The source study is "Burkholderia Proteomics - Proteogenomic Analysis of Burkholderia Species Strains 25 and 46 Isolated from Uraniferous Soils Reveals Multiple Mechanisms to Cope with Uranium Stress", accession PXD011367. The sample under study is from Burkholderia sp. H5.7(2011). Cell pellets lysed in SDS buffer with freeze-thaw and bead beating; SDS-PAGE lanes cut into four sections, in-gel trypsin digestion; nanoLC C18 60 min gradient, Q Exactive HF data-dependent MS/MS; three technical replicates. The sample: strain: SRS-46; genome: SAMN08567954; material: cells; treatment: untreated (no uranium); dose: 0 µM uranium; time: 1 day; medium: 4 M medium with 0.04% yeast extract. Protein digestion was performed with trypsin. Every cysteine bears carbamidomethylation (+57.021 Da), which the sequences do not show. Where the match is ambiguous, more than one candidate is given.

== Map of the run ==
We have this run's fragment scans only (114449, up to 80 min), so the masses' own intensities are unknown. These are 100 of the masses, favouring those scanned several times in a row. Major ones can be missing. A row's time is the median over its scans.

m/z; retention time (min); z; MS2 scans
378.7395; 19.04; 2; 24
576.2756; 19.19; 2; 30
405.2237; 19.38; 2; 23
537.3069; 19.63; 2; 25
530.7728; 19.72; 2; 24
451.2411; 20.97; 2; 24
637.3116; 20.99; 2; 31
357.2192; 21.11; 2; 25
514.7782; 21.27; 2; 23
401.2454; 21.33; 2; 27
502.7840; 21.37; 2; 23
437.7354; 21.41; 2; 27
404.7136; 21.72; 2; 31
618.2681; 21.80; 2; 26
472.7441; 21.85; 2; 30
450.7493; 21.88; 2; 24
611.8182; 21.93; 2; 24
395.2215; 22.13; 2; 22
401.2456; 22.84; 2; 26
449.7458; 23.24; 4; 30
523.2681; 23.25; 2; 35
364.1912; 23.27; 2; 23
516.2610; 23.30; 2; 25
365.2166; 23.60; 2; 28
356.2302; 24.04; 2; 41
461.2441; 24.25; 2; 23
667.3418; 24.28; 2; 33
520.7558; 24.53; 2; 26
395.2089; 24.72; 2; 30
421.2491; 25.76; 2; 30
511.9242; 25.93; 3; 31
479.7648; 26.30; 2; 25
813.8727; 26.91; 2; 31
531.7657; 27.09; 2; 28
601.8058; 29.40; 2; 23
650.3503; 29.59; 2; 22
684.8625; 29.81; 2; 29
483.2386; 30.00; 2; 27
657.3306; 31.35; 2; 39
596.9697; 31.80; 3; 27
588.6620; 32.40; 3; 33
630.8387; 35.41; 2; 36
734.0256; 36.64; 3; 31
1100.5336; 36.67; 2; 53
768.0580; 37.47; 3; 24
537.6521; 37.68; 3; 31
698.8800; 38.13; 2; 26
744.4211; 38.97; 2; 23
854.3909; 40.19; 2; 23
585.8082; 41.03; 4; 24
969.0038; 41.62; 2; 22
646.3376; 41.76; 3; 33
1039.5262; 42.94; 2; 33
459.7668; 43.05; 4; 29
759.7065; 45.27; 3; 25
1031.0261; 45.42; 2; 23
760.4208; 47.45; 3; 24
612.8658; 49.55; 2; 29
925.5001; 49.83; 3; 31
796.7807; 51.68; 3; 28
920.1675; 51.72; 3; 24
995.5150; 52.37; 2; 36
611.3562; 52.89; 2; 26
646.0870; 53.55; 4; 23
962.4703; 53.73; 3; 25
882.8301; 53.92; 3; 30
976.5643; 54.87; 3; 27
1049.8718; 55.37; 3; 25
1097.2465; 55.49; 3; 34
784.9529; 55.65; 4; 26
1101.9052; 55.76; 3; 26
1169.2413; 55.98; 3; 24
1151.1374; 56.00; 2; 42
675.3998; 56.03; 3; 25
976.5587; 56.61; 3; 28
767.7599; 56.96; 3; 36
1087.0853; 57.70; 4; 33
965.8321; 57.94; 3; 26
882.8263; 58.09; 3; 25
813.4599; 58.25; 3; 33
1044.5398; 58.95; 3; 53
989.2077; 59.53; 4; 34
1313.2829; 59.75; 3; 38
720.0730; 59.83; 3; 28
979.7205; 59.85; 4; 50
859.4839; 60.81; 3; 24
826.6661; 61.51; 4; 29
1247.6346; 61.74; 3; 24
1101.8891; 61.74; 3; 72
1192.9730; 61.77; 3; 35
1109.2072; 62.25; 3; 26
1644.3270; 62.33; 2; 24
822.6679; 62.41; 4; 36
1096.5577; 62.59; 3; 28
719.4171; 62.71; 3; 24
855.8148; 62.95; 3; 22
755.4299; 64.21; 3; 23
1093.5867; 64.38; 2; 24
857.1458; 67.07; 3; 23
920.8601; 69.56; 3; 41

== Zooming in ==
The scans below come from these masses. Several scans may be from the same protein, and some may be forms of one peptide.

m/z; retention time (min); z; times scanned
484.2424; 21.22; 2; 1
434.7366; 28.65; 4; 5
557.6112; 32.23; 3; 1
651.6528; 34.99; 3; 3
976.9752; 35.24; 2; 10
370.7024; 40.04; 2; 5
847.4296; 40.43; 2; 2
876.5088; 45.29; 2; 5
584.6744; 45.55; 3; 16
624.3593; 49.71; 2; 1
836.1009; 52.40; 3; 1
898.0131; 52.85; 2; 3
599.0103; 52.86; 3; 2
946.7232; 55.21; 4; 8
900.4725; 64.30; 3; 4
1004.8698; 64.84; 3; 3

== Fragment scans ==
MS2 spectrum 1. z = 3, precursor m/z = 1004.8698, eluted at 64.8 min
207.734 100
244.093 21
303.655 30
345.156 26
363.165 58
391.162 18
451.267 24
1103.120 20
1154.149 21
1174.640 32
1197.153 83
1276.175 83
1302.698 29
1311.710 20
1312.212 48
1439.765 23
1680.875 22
Peptide: not identified

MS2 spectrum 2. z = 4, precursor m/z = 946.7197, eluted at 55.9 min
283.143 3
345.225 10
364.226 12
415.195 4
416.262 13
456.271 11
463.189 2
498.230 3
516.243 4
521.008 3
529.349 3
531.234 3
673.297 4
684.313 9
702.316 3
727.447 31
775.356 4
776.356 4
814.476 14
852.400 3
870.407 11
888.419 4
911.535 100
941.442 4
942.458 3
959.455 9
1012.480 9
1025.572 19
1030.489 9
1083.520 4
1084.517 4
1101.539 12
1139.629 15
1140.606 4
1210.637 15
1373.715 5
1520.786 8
Peptide: none found

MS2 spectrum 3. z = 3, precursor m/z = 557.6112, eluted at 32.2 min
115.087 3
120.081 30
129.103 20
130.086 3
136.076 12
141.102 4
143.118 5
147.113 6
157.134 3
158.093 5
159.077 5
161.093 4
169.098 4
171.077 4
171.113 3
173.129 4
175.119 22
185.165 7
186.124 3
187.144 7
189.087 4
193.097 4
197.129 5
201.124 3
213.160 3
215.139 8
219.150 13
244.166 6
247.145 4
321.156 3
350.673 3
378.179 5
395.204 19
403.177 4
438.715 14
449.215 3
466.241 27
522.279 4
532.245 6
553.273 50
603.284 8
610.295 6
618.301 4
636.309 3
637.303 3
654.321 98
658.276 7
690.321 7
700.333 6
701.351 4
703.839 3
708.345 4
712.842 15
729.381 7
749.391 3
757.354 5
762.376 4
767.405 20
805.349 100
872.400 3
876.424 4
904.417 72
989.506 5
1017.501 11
Peptide: FVGRDDDVITSAGYR [0.99]
Matched peaks:
- 120.08: imm(F)
- 136.08: imm(Y)
- 158.09: y1-NH3
- 159.08: SA internal
- 161.09: TS-CO internal
- 171.08: TS-H2O internal
- 175.12: y1
- 185.17: VI-CO internal
- 187.14: IT-CO internal
- 189.09: TS internal
- 197.13: IT-H2O internal
- 213.16: VI internal
- 215.14: IT internal
- 219.15: a2
- 247.15: b2
- 321.16: y2-NH3
- 378.18: y3-NH3
- 395.20: y3
- 403.18: b7^2
- 449.22: y4-NH3
- 466.24: y4
- 553.27: y5
- 636.31: y6-H2O
- 654.32: y6
- 690.32: b6
- 703.84: y13-H2O^2
- 712.84: y13^2
- 749.39: y7-H2O
- 762.38: y14^2
- 767.41: y7
- 805.35: b7
- 876.42: a8
- 904.42: b8
- 989.51: a9
- 1017.50: b9

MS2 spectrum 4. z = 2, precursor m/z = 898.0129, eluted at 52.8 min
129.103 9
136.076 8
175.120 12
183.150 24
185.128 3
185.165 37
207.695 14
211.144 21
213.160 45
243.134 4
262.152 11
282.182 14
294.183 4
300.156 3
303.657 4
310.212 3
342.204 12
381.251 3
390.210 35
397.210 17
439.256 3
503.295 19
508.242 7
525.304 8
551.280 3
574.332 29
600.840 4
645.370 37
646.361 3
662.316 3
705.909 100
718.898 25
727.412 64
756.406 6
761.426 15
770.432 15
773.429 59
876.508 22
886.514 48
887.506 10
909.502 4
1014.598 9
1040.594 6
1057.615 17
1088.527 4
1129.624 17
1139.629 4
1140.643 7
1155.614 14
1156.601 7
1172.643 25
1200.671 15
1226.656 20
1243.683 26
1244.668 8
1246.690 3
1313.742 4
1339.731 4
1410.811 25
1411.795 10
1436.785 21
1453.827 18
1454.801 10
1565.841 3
Peptide: VLEPLADK(+43.01)LQAALGASR [0.90]
Matched peaks:
- 175.12: y1
- 183.15: PL-CO internal
- 185.13: LA internal
- 185.17: a2
- 211.14: PL internal
- 213.16: b2
- 243.13: LE internal
- 262.15: y2
- 282.18: PLA internal
- 300.16: LAD internal
- 342.20: b3
- 390.21: y4
- 397.21: PLAD internal
- 439.26: b4
- 503.30: y5
- 574.33: y6
- 645.37: y7
- 718.90: y14-NH3^2
- 727.41: y14^2
- 756.41: y8-NH3
- 773.43: y8
- 886.51: y9
- 909.50: b8
- 1040.59: y10-NH3
- 1057.62: y10
- 1155.61: y11-NH3
- 1172.64: y11
- 1226.66: y12-NH3
- 1243.68: y12
- 1339.73: y13-NH3
- 1436.79: y14-NH3
- 1453.83: y14
- 1565.84: y15-NH3

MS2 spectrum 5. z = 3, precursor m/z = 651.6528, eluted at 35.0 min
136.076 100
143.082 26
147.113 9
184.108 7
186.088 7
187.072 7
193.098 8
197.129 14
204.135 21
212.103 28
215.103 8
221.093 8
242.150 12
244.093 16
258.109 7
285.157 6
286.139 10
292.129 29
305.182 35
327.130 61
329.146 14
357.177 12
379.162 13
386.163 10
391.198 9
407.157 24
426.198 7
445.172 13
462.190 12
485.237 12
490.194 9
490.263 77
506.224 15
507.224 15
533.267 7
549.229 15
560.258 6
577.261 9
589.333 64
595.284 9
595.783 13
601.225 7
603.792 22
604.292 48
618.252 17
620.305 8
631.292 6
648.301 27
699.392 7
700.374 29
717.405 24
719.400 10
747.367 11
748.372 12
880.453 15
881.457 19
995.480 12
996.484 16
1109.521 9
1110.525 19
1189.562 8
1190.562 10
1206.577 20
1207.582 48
Peptide: AAVDAGYVPNDYQVGQTGK [0.99]
Matched peaks:
- 136.08: imm(Y)
- 143.08: b2
- 147.11: y1
- 184.11: PN-CO internal
- 186.09: GQ internal
- 187.07: DA internal
- 193.10: GY-CO internal
- 197.13: VP internal
- 204.14: y2
- 212.10: PN internal
- 215.10: VD internal
- 221.09: GY internal
- 242.15: b3
- 244.09: DAG internal
- 285.16: QVG internal
- 286.14: AVD internal
- 292.13: YQ internal
- 305.18: y3
- 327.13: PND internal
- 357.18: b4
- 391.20: YQV internal
- 407.16: DYQ internal
- 426.20: VPND internal
- 485.24: b6
- 490.19: PNDY internal
- 490.26: y5
- 506.22: DYQV internal
- 589.33: y6
- 595.28: y11-NH3^2
- 595.78: y11-NH3^2+i
- 603.79: y11^2
- 604.29: y17^3
- 618.25: PNDYQ internal
- 620.31: a7
- 648.30: b7
- 747.37: b8
- 880.45: y8
- 995.48: y9
- 1109.52: y10
- 1206.58: y11

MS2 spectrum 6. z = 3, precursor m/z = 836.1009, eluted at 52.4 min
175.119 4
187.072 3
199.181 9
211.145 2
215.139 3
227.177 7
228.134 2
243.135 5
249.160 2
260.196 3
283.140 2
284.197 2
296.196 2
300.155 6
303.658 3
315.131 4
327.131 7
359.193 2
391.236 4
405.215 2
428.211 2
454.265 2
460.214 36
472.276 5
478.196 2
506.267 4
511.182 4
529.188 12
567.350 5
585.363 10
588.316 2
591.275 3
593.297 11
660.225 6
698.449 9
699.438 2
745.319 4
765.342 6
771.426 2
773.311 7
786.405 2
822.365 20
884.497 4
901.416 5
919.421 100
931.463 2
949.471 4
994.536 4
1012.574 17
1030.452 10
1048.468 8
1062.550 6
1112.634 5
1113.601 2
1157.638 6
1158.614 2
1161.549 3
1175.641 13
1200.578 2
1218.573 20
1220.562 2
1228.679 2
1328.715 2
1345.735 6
Peptide: ILTSGLLGEQYVGLEPGGDSEMLK [0.90]
Matched peaks:
- 199.18: a2
- 227.18: b2
- 260.20: y2
- 284.20: GLL internal
- 300.16: LGE internal
- 315.13: GEQ internal
- 327.13: PGGD internal
- 359.19: LTSG internal
- 391.24: y3
- 454.27: b5-H2O
- 472.28: b5
- 478.20: GEQY internal
- 567.35: b6-H2O
- 585.36: b6
- 698.45: b7
- 884.50: b9
- 1012.57: b10
- 1157.64: b11-H2O
- 1158.61: b11-NH3
- 1175.64: b11

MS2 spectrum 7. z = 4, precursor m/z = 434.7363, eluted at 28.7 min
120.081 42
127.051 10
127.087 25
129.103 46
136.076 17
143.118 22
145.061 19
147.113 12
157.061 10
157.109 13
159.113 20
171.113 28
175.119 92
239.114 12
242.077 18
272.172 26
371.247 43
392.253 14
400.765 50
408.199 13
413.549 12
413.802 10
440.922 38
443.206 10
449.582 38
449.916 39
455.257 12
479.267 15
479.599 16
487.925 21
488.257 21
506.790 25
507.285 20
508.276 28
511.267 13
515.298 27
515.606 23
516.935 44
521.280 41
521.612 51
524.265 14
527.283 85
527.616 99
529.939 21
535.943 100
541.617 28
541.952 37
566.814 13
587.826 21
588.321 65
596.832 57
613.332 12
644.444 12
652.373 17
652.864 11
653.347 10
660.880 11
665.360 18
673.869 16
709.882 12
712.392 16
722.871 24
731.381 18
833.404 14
Peptide: no confident match

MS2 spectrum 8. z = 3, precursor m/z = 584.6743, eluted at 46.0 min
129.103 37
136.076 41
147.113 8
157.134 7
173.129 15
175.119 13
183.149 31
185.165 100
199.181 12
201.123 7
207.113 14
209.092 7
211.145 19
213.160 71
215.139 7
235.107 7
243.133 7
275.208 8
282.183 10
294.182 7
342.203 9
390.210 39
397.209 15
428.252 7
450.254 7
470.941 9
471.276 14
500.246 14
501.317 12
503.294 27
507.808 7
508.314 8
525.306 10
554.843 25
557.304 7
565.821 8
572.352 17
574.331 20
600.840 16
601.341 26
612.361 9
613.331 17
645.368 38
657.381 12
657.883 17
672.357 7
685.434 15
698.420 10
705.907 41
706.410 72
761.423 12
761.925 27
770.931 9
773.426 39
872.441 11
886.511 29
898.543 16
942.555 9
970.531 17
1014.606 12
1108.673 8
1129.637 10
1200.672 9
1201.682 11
Compared with scan 4, the neutral mass is about 43.01 Da lighter. Recurring here: that scan's b3, y1, y4, y5, y6, y7, y8 and y9. Shifted by that mass, divided by the ion's charge: scan 4's y10 to 1014.61, y11 to 1129.64, y12 to 1200.67, y14^2 to 705.91.
Peptide: VLEPLADKLQAALGASR [0.99]
Matched peaks:
- 175.12: y1
- 183.15: PL-CO internal
- 185.17: a2
- 211.15: PL internal
- 213.16: b2
- 215.14: LE-CO internal
- 243.13: LE internal
- 282.18: PLA internal
- 342.20: b3
- 390.21: y4
- 397.21: PLAD internal
- 428.25: LADK internal
- 470.94: y14^3
- 471.28: y14^3+i
- 503.29: y5
- 507.81: y10^2
- 508.31: y10^2+i
- 525.31: PLADK internal
- 557.30: y6-NH3
- 574.33: y6
- 600.84: y12^2
- 645.37: y7
- 657.38: y13^2
- 657.88: y13^2+i
- 705.91: y14^2
- 761.42: y15-H2O^2
- 773.43: y8
- 886.51: y9
- 1014.61: y10
- 1129.64: y11
- 1200.67: y12
- 1201.68: y12+i

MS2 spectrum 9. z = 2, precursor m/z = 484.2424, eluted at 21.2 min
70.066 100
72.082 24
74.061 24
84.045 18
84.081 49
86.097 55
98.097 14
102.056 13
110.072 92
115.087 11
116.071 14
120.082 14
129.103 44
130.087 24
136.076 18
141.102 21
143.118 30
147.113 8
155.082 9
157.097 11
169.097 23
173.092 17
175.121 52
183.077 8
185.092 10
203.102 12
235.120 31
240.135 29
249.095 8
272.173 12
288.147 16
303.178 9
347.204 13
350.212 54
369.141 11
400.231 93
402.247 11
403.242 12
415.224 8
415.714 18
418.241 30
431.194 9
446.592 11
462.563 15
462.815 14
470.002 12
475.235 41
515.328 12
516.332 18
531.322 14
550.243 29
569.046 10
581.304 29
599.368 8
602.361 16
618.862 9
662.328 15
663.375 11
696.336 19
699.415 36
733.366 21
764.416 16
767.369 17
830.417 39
Peptide: HPAFDPQR [0.99]
Matched peaks:
- 70.07: imm(P)
- 84.05: imm(Q-NH3)
- 110.07: imm(H)
- 120.08: imm(F)
- 175.12: y1
- 235.12: b2
- 288.15: b3-H2O
- 303.18: y2
- 400.23: y3
- 415.71: y7^2
- 431.19: PAFD internal
- 475.24: prec-H2O^2
- 550.24: b5-H2O
- 662.33: y5
- 733.37: y6
- 830.42: y7
Apparently also in the isolation window: EAADYAATR [z=2] - y3 347.20, y4 418.24, y5 581.30, y6 696.34, y7 767.37

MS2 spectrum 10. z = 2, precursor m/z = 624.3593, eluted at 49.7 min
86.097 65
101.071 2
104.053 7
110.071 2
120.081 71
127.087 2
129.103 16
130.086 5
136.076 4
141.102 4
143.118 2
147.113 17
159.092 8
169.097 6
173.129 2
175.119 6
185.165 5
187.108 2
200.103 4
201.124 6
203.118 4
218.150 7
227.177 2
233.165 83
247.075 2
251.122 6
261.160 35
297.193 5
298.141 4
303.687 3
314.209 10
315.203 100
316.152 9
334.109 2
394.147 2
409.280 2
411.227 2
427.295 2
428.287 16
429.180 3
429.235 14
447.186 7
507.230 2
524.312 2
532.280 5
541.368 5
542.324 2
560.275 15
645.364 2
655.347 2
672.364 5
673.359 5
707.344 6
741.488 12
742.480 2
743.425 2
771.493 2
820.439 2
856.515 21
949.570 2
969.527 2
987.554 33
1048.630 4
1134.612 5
Peptide: LFMDSLLIPAK [0.99]
Matched peaks:
- 86.10: imm(L/I)
- 104.05: imm(M)
- 120.08: imm(F)
- 129.10: y1-H2O
- 130.09: y1-NH3
- 141.10: PA-CO internal
- 147.11: y1
- 169.10: PA internal
- 201.12: y2-NH3
- 218.15: y2
- 227.18: LL internal
- 233.17: a2
- 247.08: MD internal
- 261.16: b2
- 297.19: y3-H2O
- 298.14: DSL-H2O internal
- 314.21: SLL internal
- 315.20: y3
- 316.15: DSL internal
- 334.11: MDS internal
- 394.15: FMD internal
- 427.30: SLLI internal
- 428.29: y4
- 429.24: DSLL internal
- 507.23: b4
- 541.37: y5
- 707.34: b6
- 741.49: y7
- 856.52: y8
- 987.55: y9

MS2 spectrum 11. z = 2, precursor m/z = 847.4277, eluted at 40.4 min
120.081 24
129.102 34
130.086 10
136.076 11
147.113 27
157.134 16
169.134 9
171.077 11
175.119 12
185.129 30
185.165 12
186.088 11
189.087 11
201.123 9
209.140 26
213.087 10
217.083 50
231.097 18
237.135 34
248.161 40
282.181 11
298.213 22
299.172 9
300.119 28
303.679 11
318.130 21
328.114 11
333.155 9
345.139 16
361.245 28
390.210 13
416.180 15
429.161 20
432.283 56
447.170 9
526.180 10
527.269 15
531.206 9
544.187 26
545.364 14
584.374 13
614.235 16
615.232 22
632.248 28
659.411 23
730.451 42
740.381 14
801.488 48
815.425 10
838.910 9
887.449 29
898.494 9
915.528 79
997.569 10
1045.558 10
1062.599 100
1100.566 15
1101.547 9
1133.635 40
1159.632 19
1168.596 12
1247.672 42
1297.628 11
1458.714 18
Peptide: TDTENAFNAANIALTK [0.99]
Matched peaks:
- 120.08: imm(F)
- 129.10: y1-H2O
- 130.09: y1-NH3
- 147.11: y1
- 157.13: IA-CO internal
- 185.13: IA internal
- 186.09: NA internal
- 189.09: a2
- 213.09: TE-H2O internal
- 217.08: b2
- 231.10: TE internal
- 248.16: y2
- 298.21: IAL internal
- 299.17: ANI internal
- 300.12: b3-H2O
- 318.13: b3
- 333.16: NAF internal
- 345.14: TEN internal
- 361.25: y3
- 416.18: TENA internal
- 429.16: b4-H2O
- 432.28: y4
- 447.17: b4
- 544.19: b5-NH3
- 545.36: y5
- 615.23: b6-NH3
- 632.25: b6
- 659.41: y6
- 730.45: y7
- 801.49: y8
- 838.91: prec-NH3^2
- 898.49: y9-NH3
- 915.53: y9
- 1062.60: y10
- 1133.64: y11
- 1247.67: y12

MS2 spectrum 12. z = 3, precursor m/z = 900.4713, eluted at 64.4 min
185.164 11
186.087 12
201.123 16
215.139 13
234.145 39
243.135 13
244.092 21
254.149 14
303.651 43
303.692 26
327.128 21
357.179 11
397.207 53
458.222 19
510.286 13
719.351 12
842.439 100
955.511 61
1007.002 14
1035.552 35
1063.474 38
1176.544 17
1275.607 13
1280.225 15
Peptide: AGDTIAM(+15.99)TQSAIVLENLIGQFLYSK [0.90]
Matched peaks:
- 186.09: GQ internal
- 215.14: TI internal
- 234.15: y2
- 243.14: LE internal
- 244.09: b3
- 327.13: b4-H2O
- 397.21: y3
- 458.22: b5
- 510.29: y4
- 842.44: y7
- 955.51: y8
- 1063.47: b11
- 1176.54: b12
- 1275.61: b13

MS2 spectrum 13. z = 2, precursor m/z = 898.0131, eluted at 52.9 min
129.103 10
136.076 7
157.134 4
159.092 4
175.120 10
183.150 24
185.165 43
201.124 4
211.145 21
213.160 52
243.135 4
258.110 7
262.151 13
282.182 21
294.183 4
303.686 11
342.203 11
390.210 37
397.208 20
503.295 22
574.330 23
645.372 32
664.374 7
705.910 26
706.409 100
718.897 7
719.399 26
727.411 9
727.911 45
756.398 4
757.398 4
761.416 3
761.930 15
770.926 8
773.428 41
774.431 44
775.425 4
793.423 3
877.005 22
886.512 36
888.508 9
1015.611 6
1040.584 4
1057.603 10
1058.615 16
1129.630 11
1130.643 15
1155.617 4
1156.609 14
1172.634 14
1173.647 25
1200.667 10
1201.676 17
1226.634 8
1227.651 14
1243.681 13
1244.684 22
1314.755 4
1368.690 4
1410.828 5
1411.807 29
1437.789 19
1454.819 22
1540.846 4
The same precursor as scan 4 and at about the same time. Shared peaks include scan 4's y6, y7, y8, y9, y10, y11, y12 and y14^2.
Peptide: VLEPLADK(+43.01)LQAALGASR [0.90]
Matched peaks:
- 175.12: y1
- 185.17: a2
- 213.16: b2
- 262.15: y2
- 282.18: PLA internal
- 342.20: b3
- 390.21: y4
- 397.21: PLAD internal
- 503.30: y5
- 574.33: y6
- 645.37: y7
- 718.90: y14-NH3^2
- 727.41: y14^2
- 756.40: y8-NH3
- 773.43: y8
- 886.51: y9
- 1040.58: y10-NH3
- 1057.60: y10
- 1155.62: y11-NH3
- 1172.63: y11
- 1243.68: y12

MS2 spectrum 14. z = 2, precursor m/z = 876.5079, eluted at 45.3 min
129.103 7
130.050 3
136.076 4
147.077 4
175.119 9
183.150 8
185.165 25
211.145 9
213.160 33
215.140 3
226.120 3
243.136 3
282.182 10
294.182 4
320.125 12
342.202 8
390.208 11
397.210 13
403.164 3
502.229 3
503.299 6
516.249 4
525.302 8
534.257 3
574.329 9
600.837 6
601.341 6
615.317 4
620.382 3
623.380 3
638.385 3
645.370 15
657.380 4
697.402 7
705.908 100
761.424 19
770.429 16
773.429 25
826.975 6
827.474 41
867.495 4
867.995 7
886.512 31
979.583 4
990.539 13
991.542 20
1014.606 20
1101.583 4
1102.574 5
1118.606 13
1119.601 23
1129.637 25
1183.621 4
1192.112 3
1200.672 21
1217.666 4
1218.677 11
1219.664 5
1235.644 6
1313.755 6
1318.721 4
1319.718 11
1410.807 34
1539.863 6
The same neutral mass as scan 8, at another charge. Shared peaks include scan 8's y8, y9, y10, y11, y12, y12^2, y13^2 and y14^2.
Peptide: VLEPLADKLQAALGASR [0.99]
Matched peaks:
- 175.12: y1
- 183.15: PL-CO internal
- 185.17: a2
- 211.15: PL internal
- 213.16: b2
- 215.14: LE-CO internal
- 243.14: LE internal
- 282.18: PLA internal
- 342.20: b3
- 390.21: y4
- 397.21: PLAD internal
- 503.30: y5
- 525.30: PLADK internal
- 574.33: y6
- 600.84: y12^2
- 601.34: y12^2+i
- 623.38: b6
- 638.39: PLADKL internal
- 645.37: y7
- 657.38: y13^2
- 697.40: y14-NH3^2
- 705.91: y14^2
- 761.42: y15-H2O^2
- 770.43: y15^2
- 773.43: y8
- 826.98: y16^2
- 867.50: prec-H2O^2
- 868.00: prec-NH3^2
- 886.51: y9
- 979.58: b9
- 1014.61: y10
- 1129.64: y11
- 1200.67: y12
- 1313.76: y13
- 1410.81: y14
- 1539.86: y15

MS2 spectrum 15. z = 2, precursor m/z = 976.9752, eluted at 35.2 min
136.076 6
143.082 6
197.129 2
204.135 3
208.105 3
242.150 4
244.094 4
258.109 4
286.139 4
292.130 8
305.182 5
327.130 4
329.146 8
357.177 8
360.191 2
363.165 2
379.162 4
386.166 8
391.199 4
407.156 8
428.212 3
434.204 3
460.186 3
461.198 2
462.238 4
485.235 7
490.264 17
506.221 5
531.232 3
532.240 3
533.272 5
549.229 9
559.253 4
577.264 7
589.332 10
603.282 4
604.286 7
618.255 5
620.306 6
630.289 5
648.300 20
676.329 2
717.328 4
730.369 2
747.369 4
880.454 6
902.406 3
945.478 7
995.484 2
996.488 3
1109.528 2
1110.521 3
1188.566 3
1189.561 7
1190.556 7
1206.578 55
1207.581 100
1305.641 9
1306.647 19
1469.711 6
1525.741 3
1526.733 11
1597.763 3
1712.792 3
Same neutral mass as scan 5, in a different charge state and at about the same time. The peaks in common include that scan's y2, y3, y5, y6, y8, y9, y10 and y11.
Peptide: AAVDAGYVPNDYQVGQTGK [0.99]
Matched peaks:
- 136.08: imm(Y)
- 143.08: b2
- 204.14: y2
- 242.15: b3
- 244.09: DAG internal
- 286.14: AVD internal
- 292.13: AGY internal
- 305.18: y3
- 327.13: PND internal
- 357.18: b4
- 360.19: YVP internal
- 391.20: YQV internal
- 407.16: DYQ internal
- 428.21: b5
- 485.24: b6
- 490.26: y5
- 589.33: y6
- 618.26: PNDYQ internal
- 620.31: a7
- 630.29: b7-H2O
- 648.30: b7
- 747.37: b8
- 880.45: y8
- 995.48: y9
- 996.49: y9+i
- 1109.53: y10
- 1188.57: y11-H2O
- 1189.56: y11-NH3
- 1190.56: y11-NH3+i
- 1206.58: y11
- 1305.64: y12
- 1525.74: y14

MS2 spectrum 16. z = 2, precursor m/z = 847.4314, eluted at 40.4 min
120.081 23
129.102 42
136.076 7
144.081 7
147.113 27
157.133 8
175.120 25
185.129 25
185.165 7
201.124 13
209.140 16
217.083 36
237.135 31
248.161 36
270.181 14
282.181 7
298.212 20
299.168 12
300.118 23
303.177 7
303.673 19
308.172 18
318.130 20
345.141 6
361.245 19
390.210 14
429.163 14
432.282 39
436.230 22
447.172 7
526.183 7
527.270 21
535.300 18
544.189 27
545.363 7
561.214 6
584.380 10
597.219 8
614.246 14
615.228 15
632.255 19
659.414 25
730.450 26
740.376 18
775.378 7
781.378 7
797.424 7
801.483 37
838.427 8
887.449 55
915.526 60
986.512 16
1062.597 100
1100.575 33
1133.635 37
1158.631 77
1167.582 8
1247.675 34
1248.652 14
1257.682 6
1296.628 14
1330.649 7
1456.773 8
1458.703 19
The same precursor as scan 11 and at about the same time. The peaks in common include scan 11's y5, y6, y7, y8, y9, y10, y11 and y12.
Peptide: TDTENAFNAANIALTK [0.99]
Matched peaks:
- 120.08: imm(F)
- 129.10: y1-H2O
- 147.11: y1
- 157.13: IA-CO internal
- 185.13: IA internal
- 217.08: b2
- 248.16: y2
- 298.21: IAL internal
- 300.12: b3-H2O
- 318.13: b3
- 345.14: TEN internal
- 361.25: y3
- 429.16: b4-H2O
- 432.28: y4
- 447.17: b4
- 544.19: b5-NH3
- 545.36: y5
- 561.21: b5
- 614.25: b6-H2O
- 615.23: b6-NH3
- 632.26: b6
- 659.41: y6
- 730.45: y7
- 801.48: y8
- 838.43: prec-H2O^2
- 915.53: y9
- 1062.60: y10
- 1133.64: y11
- 1247.68: y12
Apparently also in the isolation window: VHAQVPAAGELAIFNR [z=2] - y1 175.12, b2 237.14, b3 308.17, b4 436.23, b5 535.30, y11 1158.63

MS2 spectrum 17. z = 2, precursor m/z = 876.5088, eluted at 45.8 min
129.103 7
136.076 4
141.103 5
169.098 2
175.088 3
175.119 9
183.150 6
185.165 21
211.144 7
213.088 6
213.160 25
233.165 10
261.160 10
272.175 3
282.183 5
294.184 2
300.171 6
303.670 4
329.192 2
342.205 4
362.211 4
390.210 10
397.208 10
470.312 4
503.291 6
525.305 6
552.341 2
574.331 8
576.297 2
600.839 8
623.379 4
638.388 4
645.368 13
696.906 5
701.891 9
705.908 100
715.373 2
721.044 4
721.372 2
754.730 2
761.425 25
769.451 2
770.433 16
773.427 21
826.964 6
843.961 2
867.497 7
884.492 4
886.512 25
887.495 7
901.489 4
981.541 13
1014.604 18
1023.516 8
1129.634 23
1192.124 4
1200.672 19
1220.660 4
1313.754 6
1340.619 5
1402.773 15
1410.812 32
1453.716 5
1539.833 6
The same precursor as scan 14. The peaks in common include that scan's y11, y12, y12^2, y13, y14, y14^2, y15^2 and y16^2.
Peptide: VLEPLADKLQAALGASR [0.99]
Matched peaks:
- 175.12: y1
- 183.15: PL-CO internal
- 185.17: a2
- 211.14: PL internal
- 213.16: b2
- 282.18: PLA internal
- 342.21: b3
- 390.21: y4
- 397.21: PLAD internal
- 503.29: y5
- 525.31: PLADK internal
- 552.34: b5
- 574.33: y6
- 600.84: y12^2
- 623.38: b6
- 638.39: PLADKL internal
- 645.37: y7
- 696.91: y14-H2O^2
- 705.91: y14^2
- 761.43: y15-H2O^2
- 770.43: y15^2
- 773.43: y8
- 826.96: y16^2
- 867.50: prec-H2O^2
- 886.51: y9
- 1014.60: y10
- 1129.63: y11
- 1200.67: y12
- 1313.75: y13
- 1410.81: y14

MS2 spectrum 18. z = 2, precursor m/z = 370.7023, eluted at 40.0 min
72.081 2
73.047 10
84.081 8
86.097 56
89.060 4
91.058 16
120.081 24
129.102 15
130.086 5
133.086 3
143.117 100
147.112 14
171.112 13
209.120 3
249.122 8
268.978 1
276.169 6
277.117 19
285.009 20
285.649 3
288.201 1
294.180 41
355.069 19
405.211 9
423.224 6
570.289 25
Peptide: unidentified

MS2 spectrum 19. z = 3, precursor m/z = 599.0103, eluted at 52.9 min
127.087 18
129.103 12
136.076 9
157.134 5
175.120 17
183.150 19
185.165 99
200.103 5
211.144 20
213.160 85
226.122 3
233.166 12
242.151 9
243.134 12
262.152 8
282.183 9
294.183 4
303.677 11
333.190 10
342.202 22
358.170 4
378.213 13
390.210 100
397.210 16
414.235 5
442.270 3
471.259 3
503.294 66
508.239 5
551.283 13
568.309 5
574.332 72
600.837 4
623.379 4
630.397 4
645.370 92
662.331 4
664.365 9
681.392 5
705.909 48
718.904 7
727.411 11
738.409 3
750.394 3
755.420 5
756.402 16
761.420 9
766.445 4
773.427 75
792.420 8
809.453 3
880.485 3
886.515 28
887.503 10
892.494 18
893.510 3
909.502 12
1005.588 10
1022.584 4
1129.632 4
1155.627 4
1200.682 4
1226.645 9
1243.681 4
The same neutral mass as scan 4, in a different charge state and at about the same time. Shared peaks include scan 4's y4, y5, y6, y7, y8, y9, y12 and y14^2.
Peptide: VLEPLADK(+43.01)LQAALGASR [0.90]
Matched peaks:
- 175.12: y1
- 183.15: PL-CO internal
- 185.17: a2
- 200.10: QA internal
- 211.14: PL internal
- 213.16: b2
- 242.15: LQ internal
- 243.13: LE internal
- 262.15: y2
- 282.18: PLA internal
- 333.19: y3
- 342.20: b3
- 358.17: ADK(+43.01) internal
- 378.21: y8-H2O^2
- 390.21: y4
- 397.21: PLAD internal
- 471.26: LADK(+43.01) internal
- 503.29: y5
- 568.31: PLADK(+43.01) internal
- 574.33: y6
- 623.38: b6
- 645.37: y7
- 681.39: PLADK(+43.01)L internal
- 718.90: y14-NH3^2
- 727.41: y14^2
- 738.41: b7
- 755.42: y8-H2O
- 756.40: y8-NH3
- 773.43: y8
- 886.52: y9
- 909.50: b8
- 1022.58: b9
- 1155.63: y11-NH3
- 1226.65: y12-NH3
- 1243.68: y12

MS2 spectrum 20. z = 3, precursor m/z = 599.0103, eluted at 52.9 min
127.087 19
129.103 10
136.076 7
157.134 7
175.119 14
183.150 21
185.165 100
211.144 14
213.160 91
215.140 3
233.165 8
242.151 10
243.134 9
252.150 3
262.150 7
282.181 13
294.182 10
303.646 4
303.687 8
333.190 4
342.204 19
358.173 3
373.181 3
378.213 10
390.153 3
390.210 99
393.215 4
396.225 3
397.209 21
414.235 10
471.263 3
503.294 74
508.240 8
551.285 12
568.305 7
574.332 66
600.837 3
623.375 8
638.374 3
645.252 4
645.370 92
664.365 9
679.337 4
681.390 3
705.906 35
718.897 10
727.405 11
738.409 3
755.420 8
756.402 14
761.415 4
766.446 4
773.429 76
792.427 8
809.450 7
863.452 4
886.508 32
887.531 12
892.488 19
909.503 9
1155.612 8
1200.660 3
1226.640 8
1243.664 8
The same precursor as scan 19 and at about the same time. The peaks in common include that scan's y4, y5, y6, y7, y8, y9, y12 and y14^2.
Peptide: VLEPLADK(+43.01)LQAALGASR [0.90]
Matched peaks:
- 175.12: y1
- 183.15: PL-CO internal
- 185.17: a2
- 211.14: PL internal
- 213.16: b2
- 215.14: LE-CO internal
- 242.15: LQ internal
- 243.13: LE internal
- 252.15: y5^2
- 262.15: y2
- 282.18: PLA internal
- 333.19: y3
- 342.20: b3
- 358.17: ADK(+43.01) internal
- 373.18: y4-NH3
- 378.21: y8-H2O^2
- 390.21: y4
- 397.21: PLAD internal
- 503.29: y5
- 574.33: y6
- 623.38: b6
- 645.37: y7
- 681.39: PLADK(+43.01)L internal
- 718.90: y14-NH3^2
- 727.41: y14^2
- 738.41: b7
- 755.42: y8-H2O
- 756.40: y8-NH3
- 773.43: y8
- 886.51: y9
- 892.49: b8-NH3
- 909.50: b8
- 1155.61: y11-NH3
- 1226.64: y12-NH3
- 1243.66: y12

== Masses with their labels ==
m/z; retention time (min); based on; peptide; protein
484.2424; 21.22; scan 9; HPAFDPQR; Putrescine-binding periplasmic protein (A0ABD4E8L0)
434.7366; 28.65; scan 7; unknown; -
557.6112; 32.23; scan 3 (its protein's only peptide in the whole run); FVGRDDDVITSAGYR; AMP-dependent synthetase (A0ABM6NXM8) (rests on one peptide)
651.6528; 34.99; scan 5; AAVDAGYVPNDYQVGQTGK; Electron transfer flavoprotein subunit alpha (A0A103RU64)
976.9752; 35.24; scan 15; AAVDAGYVPNDYQVGQTGK; Electron transfer flavoprotein subunit alpha (A0A103RU64)
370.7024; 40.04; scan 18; unknown; -
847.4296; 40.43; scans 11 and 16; TDTENAFNAANIALTK; L-arabinose-binding periplasmic protein (A0A124P2Z7)
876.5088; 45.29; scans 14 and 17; VLEPLADKLQAALGASR; Electron transfer flavoprotein subunit alpha (A0A103RU64)
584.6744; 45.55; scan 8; VLEPLADKLQAALGASR; Electron transfer flavoprotein subunit alpha (A0A103RU64)
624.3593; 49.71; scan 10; LFMDSLLIPAK; Putrescine-binding periplasmic protein (A0ABD4E8L0)
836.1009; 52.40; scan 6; ILTSGLLGEQYVGLEPGGDSEMLK; Outer membrane lipid asymmetry maintenance protein MlaD (A0A102IE68)
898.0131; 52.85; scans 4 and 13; VLEPLADK(+43.01)LQAALGASR; Electron transfer flavoprotein subunit alpha (A0A103RU64)
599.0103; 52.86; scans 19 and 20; VLEPLADK(+43.01)LQAALGASR; Electron transfer flavoprotein subunit alpha (A0A103RU64)
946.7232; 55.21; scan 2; unknown; -
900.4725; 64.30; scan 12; AGDTIAM(+15.99)TQSAIVLENLIGQFLYSK; Outer membrane lipid asymmetry maintenance protein MlaD (A0A102IE68)
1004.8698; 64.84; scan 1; unknown; -

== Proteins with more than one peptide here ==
- Scans 4, 5, 8, 13, 14, 15, 17, 19 and 20: 2 peptides of Electron transfer flavoprotein subunit alpha (WJ33_02795, A0A103RU64, Burkholderia ubonensis). These scans cover residues 213-248 of its 311 residues.
- Scans 6 and 12: 2 peptides of Outer membrane lipid asymmetry maintenance protein MlaD (WI38_27740, A0A102IE68, Burkholderia ubonensis). These scans cover residues 102-150 of its 175 residues.
- Scans 9 and 10: 2 peptides of Putrescine-binding periplasmic protein (WJ68_02395, A0ABD4E8L0, Burkholderia ubonensis). These scans cover residues 107-114 and 248-258 of its 350 residues.